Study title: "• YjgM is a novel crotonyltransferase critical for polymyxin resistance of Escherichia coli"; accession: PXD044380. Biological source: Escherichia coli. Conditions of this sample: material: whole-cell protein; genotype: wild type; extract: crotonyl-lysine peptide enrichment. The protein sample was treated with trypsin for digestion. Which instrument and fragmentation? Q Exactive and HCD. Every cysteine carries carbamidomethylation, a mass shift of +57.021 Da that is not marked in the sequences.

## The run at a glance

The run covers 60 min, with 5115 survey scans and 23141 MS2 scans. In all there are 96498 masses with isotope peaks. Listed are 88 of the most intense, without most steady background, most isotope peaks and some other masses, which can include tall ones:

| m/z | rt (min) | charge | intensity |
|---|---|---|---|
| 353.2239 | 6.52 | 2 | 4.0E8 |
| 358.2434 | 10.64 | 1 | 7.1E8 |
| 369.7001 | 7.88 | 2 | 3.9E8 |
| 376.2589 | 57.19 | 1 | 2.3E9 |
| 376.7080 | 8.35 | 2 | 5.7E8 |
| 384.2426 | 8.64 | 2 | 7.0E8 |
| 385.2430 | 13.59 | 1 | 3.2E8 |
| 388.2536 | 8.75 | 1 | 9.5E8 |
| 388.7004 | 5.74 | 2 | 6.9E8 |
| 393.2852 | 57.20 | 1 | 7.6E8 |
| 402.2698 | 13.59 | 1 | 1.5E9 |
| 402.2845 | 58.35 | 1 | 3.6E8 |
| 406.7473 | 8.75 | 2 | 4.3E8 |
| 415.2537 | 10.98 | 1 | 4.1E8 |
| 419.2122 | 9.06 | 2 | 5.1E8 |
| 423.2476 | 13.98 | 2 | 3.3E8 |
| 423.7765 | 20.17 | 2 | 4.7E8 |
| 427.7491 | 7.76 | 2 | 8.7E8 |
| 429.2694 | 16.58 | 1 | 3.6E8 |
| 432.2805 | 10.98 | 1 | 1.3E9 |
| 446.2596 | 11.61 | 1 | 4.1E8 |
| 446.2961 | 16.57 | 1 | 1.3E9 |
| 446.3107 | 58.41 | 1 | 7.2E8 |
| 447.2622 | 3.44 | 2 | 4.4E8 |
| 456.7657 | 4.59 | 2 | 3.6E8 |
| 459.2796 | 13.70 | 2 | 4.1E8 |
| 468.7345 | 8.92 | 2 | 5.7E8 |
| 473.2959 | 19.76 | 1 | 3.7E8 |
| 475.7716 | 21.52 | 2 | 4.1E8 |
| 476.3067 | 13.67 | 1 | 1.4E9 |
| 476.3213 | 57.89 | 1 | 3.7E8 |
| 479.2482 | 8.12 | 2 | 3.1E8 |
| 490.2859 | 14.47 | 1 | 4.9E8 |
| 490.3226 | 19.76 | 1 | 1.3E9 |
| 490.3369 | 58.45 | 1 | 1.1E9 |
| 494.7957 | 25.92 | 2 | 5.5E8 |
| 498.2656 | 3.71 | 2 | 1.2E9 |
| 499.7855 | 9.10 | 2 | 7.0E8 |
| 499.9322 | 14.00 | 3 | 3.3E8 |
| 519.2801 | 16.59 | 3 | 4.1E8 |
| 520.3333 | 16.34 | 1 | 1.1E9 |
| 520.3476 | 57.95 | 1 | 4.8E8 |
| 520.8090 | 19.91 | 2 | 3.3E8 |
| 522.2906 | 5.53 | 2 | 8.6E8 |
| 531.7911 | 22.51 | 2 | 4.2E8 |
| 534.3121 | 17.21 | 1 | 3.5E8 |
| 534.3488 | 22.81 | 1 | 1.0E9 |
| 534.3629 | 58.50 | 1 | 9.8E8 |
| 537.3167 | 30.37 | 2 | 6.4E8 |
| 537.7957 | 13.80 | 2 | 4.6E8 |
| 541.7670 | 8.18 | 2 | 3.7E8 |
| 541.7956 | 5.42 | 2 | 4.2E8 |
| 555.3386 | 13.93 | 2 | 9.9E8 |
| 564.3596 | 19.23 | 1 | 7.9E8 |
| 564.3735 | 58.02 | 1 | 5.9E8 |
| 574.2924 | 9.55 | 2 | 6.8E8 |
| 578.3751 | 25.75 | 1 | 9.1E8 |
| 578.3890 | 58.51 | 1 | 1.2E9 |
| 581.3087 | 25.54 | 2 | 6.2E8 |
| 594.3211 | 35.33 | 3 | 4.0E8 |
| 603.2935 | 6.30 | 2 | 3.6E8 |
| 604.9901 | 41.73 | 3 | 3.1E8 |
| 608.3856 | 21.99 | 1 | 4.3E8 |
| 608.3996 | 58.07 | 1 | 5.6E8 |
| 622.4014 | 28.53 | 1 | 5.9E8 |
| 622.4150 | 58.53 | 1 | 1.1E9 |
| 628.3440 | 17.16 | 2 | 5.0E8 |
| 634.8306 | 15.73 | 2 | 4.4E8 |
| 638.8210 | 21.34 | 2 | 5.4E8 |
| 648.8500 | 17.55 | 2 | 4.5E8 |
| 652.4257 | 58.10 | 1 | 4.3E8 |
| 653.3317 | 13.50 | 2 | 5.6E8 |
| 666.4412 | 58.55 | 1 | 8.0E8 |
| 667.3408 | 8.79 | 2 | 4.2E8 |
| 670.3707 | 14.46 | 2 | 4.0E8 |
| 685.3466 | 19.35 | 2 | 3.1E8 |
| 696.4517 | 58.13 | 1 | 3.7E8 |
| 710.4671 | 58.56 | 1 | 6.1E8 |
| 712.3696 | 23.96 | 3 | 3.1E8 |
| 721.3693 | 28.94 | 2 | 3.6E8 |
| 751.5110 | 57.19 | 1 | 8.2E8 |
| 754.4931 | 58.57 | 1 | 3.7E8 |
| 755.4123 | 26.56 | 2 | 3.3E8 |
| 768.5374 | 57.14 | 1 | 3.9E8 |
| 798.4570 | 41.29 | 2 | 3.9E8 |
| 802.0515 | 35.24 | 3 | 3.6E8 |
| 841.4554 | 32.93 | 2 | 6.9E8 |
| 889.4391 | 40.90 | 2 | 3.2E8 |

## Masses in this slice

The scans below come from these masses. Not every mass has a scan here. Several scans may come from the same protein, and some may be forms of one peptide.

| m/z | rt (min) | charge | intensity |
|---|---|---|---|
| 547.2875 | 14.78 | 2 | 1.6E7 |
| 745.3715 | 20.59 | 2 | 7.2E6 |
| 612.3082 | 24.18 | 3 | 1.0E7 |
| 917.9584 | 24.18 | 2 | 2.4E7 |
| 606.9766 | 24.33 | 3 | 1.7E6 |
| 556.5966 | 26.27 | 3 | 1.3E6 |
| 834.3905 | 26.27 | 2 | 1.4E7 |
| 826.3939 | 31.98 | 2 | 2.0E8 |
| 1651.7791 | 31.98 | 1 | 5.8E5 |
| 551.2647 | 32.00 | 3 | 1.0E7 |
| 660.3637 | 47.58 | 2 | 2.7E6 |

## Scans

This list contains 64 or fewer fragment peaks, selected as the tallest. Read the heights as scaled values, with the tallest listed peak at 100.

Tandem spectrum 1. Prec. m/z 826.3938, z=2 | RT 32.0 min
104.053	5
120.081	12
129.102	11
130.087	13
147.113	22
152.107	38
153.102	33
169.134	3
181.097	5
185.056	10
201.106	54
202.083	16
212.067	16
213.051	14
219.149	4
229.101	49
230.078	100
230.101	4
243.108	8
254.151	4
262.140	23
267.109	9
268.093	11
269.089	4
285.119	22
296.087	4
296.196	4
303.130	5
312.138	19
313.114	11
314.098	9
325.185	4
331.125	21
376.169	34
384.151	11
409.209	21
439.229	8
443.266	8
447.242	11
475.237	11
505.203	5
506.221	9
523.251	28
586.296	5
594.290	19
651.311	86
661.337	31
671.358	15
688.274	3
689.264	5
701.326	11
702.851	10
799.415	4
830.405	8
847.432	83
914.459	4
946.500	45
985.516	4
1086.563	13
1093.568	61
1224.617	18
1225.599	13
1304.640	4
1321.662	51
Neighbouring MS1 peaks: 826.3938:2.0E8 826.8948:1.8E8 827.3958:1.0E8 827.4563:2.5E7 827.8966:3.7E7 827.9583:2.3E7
Sequence: DNTPMFVK(cr)GANFDK
Estimated confidence: very high, 99%
Also possible: none close
From: Glyceraldehyde-3-phosphate dehydrogenase A (gapA, P0A9B4)
Matched peaks:
imm. M 104.05
imm. F 120.08
y1-H2O+ 129.10
y1-NH3+ 130.09
y1+ 147.11
internal-PM-CO 201.11
a2+ 202.08
b2-H2O+ 212.07
b2-NH3+ 213.05
internal-PM 229.10
b2+ 230.08
internal-GAN 243.11
internal-K(cr)G 254.15
y2+ 262.14
internal-VK(cr) 296.20
a3+ 303.13
b3-H2O+ 313.11
b3-NH3+ 314.10
internal-K(cr)GA 325.19
b3+ 331.13
internal-PMF 376.17
y3+ 409.21
internal-K(cr)GAN 439.23
internal-FVK(cr) 443.27
internal-PMFV 475.24
y4-NH3+ 506.22
y4+ 523.25
y5+ 594.29
y6+ 651.31
y11++ 661.34
internal-PMFVK(cr) 671.36
b6-H2O+ 688.27
b6-NH3+ 689.26
y12-H2O++ 702.85
y7-NH3+ 830.41
y7+ 847.43
y8+ 946.50
y9+ 1093.57
y10+ 1224.62
y11-NH3+ 1304.64
y11+ 1321.66

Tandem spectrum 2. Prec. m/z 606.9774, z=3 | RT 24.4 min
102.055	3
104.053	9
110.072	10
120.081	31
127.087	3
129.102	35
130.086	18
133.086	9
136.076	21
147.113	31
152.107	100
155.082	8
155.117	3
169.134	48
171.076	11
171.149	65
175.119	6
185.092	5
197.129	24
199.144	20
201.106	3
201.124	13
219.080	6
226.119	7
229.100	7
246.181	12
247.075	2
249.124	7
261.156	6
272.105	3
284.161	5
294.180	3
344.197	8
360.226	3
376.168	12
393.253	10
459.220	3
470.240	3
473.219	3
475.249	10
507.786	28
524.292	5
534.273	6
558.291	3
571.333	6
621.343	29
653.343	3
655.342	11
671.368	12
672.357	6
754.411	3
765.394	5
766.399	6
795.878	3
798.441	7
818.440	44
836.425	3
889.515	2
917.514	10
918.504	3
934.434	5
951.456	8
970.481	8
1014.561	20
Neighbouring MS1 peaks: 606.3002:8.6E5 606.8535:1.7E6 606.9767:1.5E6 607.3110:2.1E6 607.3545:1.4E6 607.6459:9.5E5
Sequence: VVMTGPSK(cr)DNTPMFVK
Estimated confidence: very high, 99%
Also possible: none close
From: Glyceraldehyde-3-phosphate dehydrogenase A (gapA, P0A9B4)
Matched peaks:
imm. M 104.05
imm. F 120.08
y1-H2O+ 129.10
y1-NH3+ 130.09
y1+ 147.11
a2+ 171.15
y3++ 197.13
b2+ 199.14
y2+ 246.18
internal-PMF 376.17
y3+ 393.25
b5-H2O+ 470.24
y4+ 524.29
y5+ 621.34
y8-NH3+ 934.43
y8+ 951.46

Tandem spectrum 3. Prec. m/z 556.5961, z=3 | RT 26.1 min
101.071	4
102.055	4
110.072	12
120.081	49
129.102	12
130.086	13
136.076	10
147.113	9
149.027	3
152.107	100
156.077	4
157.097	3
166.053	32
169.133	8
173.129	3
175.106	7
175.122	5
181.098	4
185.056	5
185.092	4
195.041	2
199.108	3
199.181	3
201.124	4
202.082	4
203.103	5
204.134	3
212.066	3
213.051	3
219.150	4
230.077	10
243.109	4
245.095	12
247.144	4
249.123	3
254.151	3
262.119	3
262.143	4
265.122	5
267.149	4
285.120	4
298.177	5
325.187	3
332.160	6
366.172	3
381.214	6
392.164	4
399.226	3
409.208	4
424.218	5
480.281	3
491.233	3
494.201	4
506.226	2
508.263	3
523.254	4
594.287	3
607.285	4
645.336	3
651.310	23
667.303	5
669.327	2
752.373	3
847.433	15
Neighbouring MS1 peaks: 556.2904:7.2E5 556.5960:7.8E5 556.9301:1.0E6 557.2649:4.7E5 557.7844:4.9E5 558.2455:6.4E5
Against scan 1, the neutral mass is about 15.99 Da heavier. The peaks in common include scan 1's b2+, y1+, y2+, y3+, y4+, y5+, y6+ and y7+. Moved by the same mass, divided by the ion's charge: scan 1's y11++ to 669.33.
Sequence: DNTPM(ox)FVK(cr)GANFDK
Estimated confidence: very high, 99%
Also possible: none close
From: Glyceraldehyde-3-phosphate dehydrogenase A (gapA, P0A9B4)
Matched peaks:
imm. F 120.08
y1-H2O+ 129.10
y1-NH3+ 130.09
y1+ 147.11
a2+ 202.08
b2-H2O+ 212.07
b2-NH3+ 213.05
b2+ 230.08
internal-GAN 243.11
y2+ 262.14
internal-K(cr)GA 325.19
internal-PM(ox)F 392.16
y3+ 409.21
y7++ 424.22
internal-PM(ox)FV 491.23
y4-NH3+ 506.23
y4+ 523.25
y5+ 594.29
y6+ 651.31
y11++ 669.33
y7+ 847.43

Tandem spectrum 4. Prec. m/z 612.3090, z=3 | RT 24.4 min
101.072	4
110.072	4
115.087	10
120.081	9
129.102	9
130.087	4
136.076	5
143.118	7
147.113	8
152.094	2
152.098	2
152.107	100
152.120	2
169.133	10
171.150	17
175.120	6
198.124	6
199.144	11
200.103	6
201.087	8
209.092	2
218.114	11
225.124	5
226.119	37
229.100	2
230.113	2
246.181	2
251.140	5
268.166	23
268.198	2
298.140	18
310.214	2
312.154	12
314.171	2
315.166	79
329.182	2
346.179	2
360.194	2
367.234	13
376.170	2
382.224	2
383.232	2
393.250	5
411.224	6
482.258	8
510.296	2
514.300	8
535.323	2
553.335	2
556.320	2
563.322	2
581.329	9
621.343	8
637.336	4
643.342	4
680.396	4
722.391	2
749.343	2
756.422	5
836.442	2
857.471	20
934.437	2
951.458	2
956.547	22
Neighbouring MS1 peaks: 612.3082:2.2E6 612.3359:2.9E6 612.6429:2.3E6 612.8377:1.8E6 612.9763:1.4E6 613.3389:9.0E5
Against scan 2, this peptide measures about 15.99 Da heavier. The peaks in common include that scan's b2+, y1+, y2+, y3+, y5+ and y8+.
Sequence: VVM(ox)TGPSK(cr)DNTPMFVK
Estimated confidence: high, 90%
Also possible: none close
From: Glyceraldehyde-3-phosphate dehydrogenase A (gapA, P0A9B4)
Matched peaks:
imm. F 120.08
y1-H2O+ 129.10
y1-NH3+ 130.09
y1+ 147.11
a2+ 171.15
b2+ 199.14
y2+ 246.18
b3+ 346.18
b4-CH4SO+ 383.23
y3+ 393.25
y5+ 621.34
y6+ 722.39
y7+ 836.44
y8-NH3+ 934.44
y8+ 951.46

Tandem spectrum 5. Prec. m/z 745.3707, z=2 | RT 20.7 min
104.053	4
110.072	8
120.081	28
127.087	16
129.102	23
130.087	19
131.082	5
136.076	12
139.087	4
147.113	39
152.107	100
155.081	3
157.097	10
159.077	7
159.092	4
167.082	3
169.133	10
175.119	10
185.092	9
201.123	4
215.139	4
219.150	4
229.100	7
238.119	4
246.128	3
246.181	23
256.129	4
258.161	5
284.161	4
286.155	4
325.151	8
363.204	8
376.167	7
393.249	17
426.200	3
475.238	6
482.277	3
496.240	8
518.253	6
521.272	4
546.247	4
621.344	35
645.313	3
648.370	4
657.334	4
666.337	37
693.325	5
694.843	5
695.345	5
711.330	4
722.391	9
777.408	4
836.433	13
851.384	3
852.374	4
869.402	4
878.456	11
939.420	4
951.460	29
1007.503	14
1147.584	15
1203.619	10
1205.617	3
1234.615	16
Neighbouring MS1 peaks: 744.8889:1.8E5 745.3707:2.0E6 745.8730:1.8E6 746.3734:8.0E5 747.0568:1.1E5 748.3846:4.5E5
Against scan 2, the neutral mass is about 329.18 Da lighter. Recurring here: that scan's y1+, y2+, y3+, y5+ and y8+.
Sequence: TGPSK(cr)DNTPMFVK
Estimated confidence: high, 90%
Also possible: none close
From: Glyceraldehyde-3-phosphate dehydrogenase A (gapA, P0A9B4)
Matched peaks:
imm. M 104.05
imm. F 120.08
internal-GP-CO 127.09
y1-H2O+ 129.10
y1-NH3+ 130.09
a2+ 131.08
y1+ 147.11
internal-GP 155.08
internal-PS-CO 157.10
b2+ 159.08
internal-PS-H2O 167.08
internal-PS 185.09
internal-PM 229.10
b3-H2O+ 238.12
y2+ 246.18
b3+ 256.13
internal-SK(cr) 284.16
b4-H2O+ 325.15
b7-NH3++ 376.17
y3+ 393.25
b8-H2O++ 426.20
internal-PMFV 475.24
internal-PSK(cr)D 496.24
b5-H2O+ 521.27
y5+ 621.34
y11-H2O++ 657.33
y11++ 666.34
y12++ 694.84
y12++ 13C 695.35
internal-PSK(cr)DNT 711.33
y6+ 722.39
y7+ 836.43
b8-H2O+ 851.38
b8-NH3+ 852.37
b8+ 869.40
y8+ 951.46
y9+ 1147.58
y10+ 1234.62

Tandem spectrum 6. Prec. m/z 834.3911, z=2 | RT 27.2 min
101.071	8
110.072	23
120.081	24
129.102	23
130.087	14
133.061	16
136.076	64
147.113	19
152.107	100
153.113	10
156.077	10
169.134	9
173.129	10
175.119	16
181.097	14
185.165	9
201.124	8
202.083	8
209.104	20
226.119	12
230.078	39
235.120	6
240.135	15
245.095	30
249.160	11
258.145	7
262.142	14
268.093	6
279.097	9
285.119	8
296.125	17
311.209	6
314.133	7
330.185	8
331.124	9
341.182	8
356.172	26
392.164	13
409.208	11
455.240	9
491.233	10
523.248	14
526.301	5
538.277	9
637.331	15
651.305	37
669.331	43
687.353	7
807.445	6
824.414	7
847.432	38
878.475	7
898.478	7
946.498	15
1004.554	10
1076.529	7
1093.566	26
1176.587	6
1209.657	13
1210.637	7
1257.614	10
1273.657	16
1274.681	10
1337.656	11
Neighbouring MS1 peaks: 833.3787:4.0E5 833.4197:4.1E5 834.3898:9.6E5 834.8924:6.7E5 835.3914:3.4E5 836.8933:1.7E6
Same neutral mass as scan 3, at another charge. Recurring here: that scan's b2+, y1+, y2+, y3+, y4+, y6+, y7+ and y11++.
Sequence: DNTPM(ox)FVK(cr)GANFDK
Estimated confidence: very high, 99%
Also possible: none close
From: Glyceraldehyde-3-phosphate dehydrogenase A (gapA, P0A9B4)
Matched peaks:
imm. F 120.08
y1-H2O+ 129.10
y1-NH3+ 130.09
y1+ 147.11
a2+ 202.08
b2+ 230.08
y2+ 262.14
b3+ 331.12
internal-PM(ox)F 392.16
y3+ 409.21
internal-PM(ox)FV 491.23
y4+ 523.25
y9-H2O++ 538.28
y11-CH4SO++ 637.33
y6+ 651.31
y11++ 669.33
internal-PM(ox)FVK(cr) 687.35
y7+ 847.43
y8+ 946.50
y9-NH3+ 1076.53
y9+ 1093.57
y11-CH4SO+ 1273.66
y11+ 1337.66

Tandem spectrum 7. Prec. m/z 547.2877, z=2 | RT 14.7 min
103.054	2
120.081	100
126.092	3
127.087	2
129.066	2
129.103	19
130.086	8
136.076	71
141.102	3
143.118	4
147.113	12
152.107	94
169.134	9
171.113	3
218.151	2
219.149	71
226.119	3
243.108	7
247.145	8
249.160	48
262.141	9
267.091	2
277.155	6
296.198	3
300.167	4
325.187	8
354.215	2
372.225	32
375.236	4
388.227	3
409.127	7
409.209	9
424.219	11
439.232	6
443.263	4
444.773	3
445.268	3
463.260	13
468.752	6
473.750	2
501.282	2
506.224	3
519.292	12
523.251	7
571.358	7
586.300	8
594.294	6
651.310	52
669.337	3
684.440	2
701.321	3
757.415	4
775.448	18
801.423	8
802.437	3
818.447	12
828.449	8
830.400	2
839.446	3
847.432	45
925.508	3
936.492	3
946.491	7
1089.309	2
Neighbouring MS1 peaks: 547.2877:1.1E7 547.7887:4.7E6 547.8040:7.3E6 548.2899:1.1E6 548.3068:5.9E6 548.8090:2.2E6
Against scan 1, the neutral mass is about 558.21 Da lighter. Shared peaks include scan 1's y1+, y2+, y3+, y4+, y5+, y6+, y7+ and y8+.
Sequence: FVK(cr)GANFDK
Estimated confidence: high, 90%
Also possible: none close
From: Glyceraldehyde-3-phosphate dehydrogenase A (gapA, P0A9B4)
Matched peaks:
imm. F 120.08
internal-GA 129.07
y1-H2O+ 129.10
y1-NH3+ 130.09
y1+ 147.11
a2+ 219.15
internal-GAN 243.11
b2+ 247.15
y2+ 262.14
internal-VK(cr) 296.20
internal-K(cr)GA 325.19
y3+ 409.21
y7++ 424.22
internal-K(cr)GAN 439.23
b3+ 443.26
y8++ 473.75
y4-NH3+ 506.22
y4+ 523.25
y5+ 594.29
y6+ 651.31
y7-NH3+ 830.40
y7+ 847.43
y8+ 946.49

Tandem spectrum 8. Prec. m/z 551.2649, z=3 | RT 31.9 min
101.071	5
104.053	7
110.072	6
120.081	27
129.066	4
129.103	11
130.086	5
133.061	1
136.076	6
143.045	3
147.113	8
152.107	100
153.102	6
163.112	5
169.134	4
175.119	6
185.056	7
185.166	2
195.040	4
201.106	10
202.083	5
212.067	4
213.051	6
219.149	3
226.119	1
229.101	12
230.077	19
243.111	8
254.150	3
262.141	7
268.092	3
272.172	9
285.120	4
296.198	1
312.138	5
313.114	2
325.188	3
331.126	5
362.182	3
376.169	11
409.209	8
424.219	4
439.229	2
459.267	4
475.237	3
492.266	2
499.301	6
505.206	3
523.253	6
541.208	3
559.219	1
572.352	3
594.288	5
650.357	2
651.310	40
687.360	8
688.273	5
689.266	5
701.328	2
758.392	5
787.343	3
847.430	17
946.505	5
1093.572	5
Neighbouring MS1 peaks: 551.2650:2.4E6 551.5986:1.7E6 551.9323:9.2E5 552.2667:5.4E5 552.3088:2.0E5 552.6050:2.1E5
Same neutral mass as scan 1, in a different charge state and at about the same time. Recurring here: that scan's y2+, y3+, y4+, y5+, y6+, y7+, y8+ and y9+.
Sequence: DNTPMFVK(cr)GANFDK
Estimated confidence: very high, 99%
Also possible: none close
From: Glyceraldehyde-3-phosphate dehydrogenase A (gapA, P0A9B4)
Matched peaks:
internal-GA-CO 101.07
imm. M 104.05
imm. F 120.08
internal-GA 129.07
y1-H2O+ 129.10
y1-NH3+ 130.09
y1+ 147.11
internal-PM-CO 201.11
a2+ 202.08
b2-H2O+ 212.07
b2-NH3+ 213.05
internal-PM 229.10
b2+ 230.08
internal-GAN 243.11
internal-K(cr)G 254.15
y2+ 262.14
internal-VK(cr) 296.20
b3-H2O+ 313.11
internal-K(cr)GA 325.19
b3+ 331.13
internal-PMF 376.17
y3+ 409.21
y7++ 424.22
internal-K(cr)GAN 439.23
internal-PMFV 475.24
y4+ 523.25
b5-H2O+ 541.21
b5+ 559.22
y5+ 594.29
y6+ 651.31
b6-H2O+ 688.27
b6-NH3+ 689.27
b7-H2O+ 787.34
y7+ 847.43
y8+ 946.51
y9+ 1093.57

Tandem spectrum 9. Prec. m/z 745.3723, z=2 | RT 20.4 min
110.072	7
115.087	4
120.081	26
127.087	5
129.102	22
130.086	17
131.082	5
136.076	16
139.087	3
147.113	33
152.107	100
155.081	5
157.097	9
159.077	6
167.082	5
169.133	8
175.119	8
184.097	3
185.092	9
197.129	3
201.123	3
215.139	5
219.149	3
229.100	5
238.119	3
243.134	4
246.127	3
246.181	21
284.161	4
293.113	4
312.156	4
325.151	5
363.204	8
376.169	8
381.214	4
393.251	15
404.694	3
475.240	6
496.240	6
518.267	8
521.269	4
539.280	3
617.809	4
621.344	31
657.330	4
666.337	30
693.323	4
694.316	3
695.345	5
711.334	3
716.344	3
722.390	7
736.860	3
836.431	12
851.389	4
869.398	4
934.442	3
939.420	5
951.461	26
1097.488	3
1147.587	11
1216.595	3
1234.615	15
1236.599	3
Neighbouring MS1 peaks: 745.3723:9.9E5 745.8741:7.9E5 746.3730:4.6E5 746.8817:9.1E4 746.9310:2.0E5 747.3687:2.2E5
Same precursor as scan 5 and at about the same time. The peaks in common include that scan's y3+, y5+, y6+, y7+, y8+, y9+, y10+ and y11++.
Sequence: TGPSK(cr)DNTPMFVK
Estimated confidence: high, 90%
Also possible: none close
From: Glyceraldehyde-3-phosphate dehydrogenase A (gapA, P0A9B4)
Matched peaks:
imm. F 120.08
internal-GP-CO 127.09
y1-H2O+ 129.10
y1-NH3+ 130.09
a2+ 131.08
y1+ 147.11
internal-GP 155.08
internal-PS-CO 157.10
b2+ 159.08
internal-PS-H2O 167.08
internal-PS 185.09
internal-PM 229.10
b3-H2O+ 238.12
y2+ 246.18
internal-SK(cr) 284.16
internal-K(cr)D 312.16
b4-H2O+ 325.15
internal-PSK(cr)-H2O 363.20
b7-NH3++ 376.17
internal-PSK(cr) 381.21
y3+ 393.25
internal-PMFV 475.24
internal-PSK(cr)D 496.24
b5-H2O+ 521.27
b5+ 539.28
y10++ 617.81
y5+ 621.34
y11-H2O++ 657.33
y11++ 666.34
internal-PSK(cr)DNT 711.33
y6+ 722.39
parent-NH3++ 736.86
y7+ 836.43
b8-H2O+ 851.39
b8+ 869.40
y8-NH3+ 934.44
y8+ 951.46
b10+ 1097.49
y9+ 1147.59
y10-H2O+ 1216.60
y10+ 1234.62

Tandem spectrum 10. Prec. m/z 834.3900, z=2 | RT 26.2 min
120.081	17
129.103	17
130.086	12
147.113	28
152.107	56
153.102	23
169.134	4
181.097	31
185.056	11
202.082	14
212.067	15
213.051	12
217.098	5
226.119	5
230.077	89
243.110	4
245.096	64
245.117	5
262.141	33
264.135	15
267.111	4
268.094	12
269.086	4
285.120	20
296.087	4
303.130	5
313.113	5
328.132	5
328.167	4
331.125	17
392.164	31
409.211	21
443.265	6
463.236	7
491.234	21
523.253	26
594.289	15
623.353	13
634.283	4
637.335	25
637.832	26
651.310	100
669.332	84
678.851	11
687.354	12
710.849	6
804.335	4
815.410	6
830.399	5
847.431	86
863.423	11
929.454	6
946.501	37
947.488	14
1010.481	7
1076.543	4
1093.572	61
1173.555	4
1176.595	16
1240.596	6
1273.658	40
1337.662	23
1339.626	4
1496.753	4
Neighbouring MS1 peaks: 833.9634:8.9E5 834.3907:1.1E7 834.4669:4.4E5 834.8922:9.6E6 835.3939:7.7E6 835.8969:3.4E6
The same neutral mass as scan 3, at another charge and at about the same time. Shared peaks include that scan's y1+, y2+, y3+, y4+, y5+, y6+, y7+ and y11++.
Sequence: DNTPM(ox)FVK(cr)GANFDK
Estimated confidence: very high, 99%
Also possible: none close
From: Glyceraldehyde-3-phosphate dehydrogenase A (gapA, P0A9B4)
Matched peaks:
imm. F 120.08
y1-H2O+ 129.10
y1-NH3+ 130.09
y1+ 147.11
a2+ 202.08
b2-H2O+ 212.07
b2-NH3+ 213.05
b2+ 230.08
internal-GAN 243.11
internal-PM(ox) 245.10
y2-NH3+ 245.12
y2+ 262.14
a3+ 303.13
b3-H2O+ 313.11
b3+ 331.13
internal-PM(ox)F 392.16
y3+ 409.21
internal-FVK(cr) 443.27
internal-PM(ox)FV 491.23
y4+ 523.25
y5+ 594.29
y6-NH3+ 634.28
y11-CH4SO++ 637.34
y11-CH4SO++ 13C 637.83
y6+ 651.31
y11++ 669.33
internal-PM(ox)FVK(cr) 687.35
y12-H2O++ 710.85
y7-NH3+ 830.40
y7+ 847.43
y8+ 946.50
y9-NH3+ 1076.54
y9+ 1093.57
y10+ 1240.60
y11-CH4SO+ 1273.66
y11+ 1337.66

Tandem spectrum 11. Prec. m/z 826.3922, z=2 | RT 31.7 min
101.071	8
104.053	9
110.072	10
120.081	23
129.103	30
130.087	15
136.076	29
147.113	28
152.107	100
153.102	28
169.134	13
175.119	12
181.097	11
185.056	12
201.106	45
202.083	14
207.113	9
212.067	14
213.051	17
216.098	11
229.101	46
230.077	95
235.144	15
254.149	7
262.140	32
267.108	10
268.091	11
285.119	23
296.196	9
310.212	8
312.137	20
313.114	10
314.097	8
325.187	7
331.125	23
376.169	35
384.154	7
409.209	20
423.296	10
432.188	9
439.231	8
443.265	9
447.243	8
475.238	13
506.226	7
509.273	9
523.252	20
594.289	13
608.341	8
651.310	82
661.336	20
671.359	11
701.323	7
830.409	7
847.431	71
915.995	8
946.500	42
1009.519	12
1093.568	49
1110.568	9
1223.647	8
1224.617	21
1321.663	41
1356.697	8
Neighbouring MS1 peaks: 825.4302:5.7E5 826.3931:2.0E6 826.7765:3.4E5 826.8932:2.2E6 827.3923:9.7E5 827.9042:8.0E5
The same neutral mass as scan 8, at another charge and at about the same time. The peaks in common include that scan's y2+, y3+, y4+, y5+, y6+, y7+, y8+ and y9+.
Sequence: DNTPMFVK(cr)GANFDK
Estimated confidence: very high, 99%
Also possible: none close
From: Glyceraldehyde-3-phosphate dehydrogenase A (gapA, P0A9B4)
Matched peaks:
imm. M 104.05
imm. F 120.08
y1-H2O+ 129.10
y1-NH3+ 130.09
y1+ 147.11
internal-PM-CO 201.11
a2+ 202.08
b2-H2O+ 212.07
b2-NH3+ 213.05
internal-NT 216.10
internal-PM 229.10
b2+ 230.08
internal-K(cr)G 254.15
y2+ 262.14
internal-VK(cr) 296.20
b3-H2O+ 313.11
b3-NH3+ 314.10
internal-K(cr)GA 325.19
b3+ 331.13
internal-PMF 376.17
y3+ 409.21
internal-K(cr)GAN 439.23
internal-FVK(cr) 443.27
internal-PMFV 475.24
y4-NH3+ 506.23
y4+ 523.25
y5+ 594.29
y6+ 651.31
y11++ 661.34
internal-PMFVK(cr) 671.36
y7-NH3+ 830.41
y7+ 847.43
y8+ 946.50
y9+ 1093.57
y10+ 1224.62
y11+ 1321.66

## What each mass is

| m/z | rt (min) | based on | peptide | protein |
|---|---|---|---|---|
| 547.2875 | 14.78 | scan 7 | FVK(cr)GANFDK | gapA |
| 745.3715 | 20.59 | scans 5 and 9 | TGPSK(cr)DNTPMFVK | gapA |
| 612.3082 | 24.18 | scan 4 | VVM(ox)TGPSK(cr)DNTPMFVK | gapA |
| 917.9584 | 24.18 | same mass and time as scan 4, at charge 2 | VVM(ox)TGPSK(cr)DNTPMFVK | gapA |
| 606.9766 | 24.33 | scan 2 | VVMTGPSK(cr)DNTPMFVK | gapA |
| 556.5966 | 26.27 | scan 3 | DNTPM(ox)FVK(cr)GANFDK | gapA |
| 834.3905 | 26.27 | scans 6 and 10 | DNTPM(ox)FVK(cr)GANFDK | gapA |
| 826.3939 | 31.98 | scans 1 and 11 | DNTPMFVK(cr)GANFDK | gapA |
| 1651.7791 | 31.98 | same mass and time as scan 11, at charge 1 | DNTPMFVK(cr)GANFDK | gapA |
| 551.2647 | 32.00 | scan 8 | DNTPMFVK(cr)GANFDK | gapA |
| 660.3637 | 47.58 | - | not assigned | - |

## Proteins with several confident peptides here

- Scans 1, 2, 3, 4, 5, 6, 7, 8, 9, 10 and 11: 4 peptides of Glyceraldehyde-3-phosphate dehydrogenase A (gapA, P0A9B4). These scans cover residues 117-138 of its 331 residues.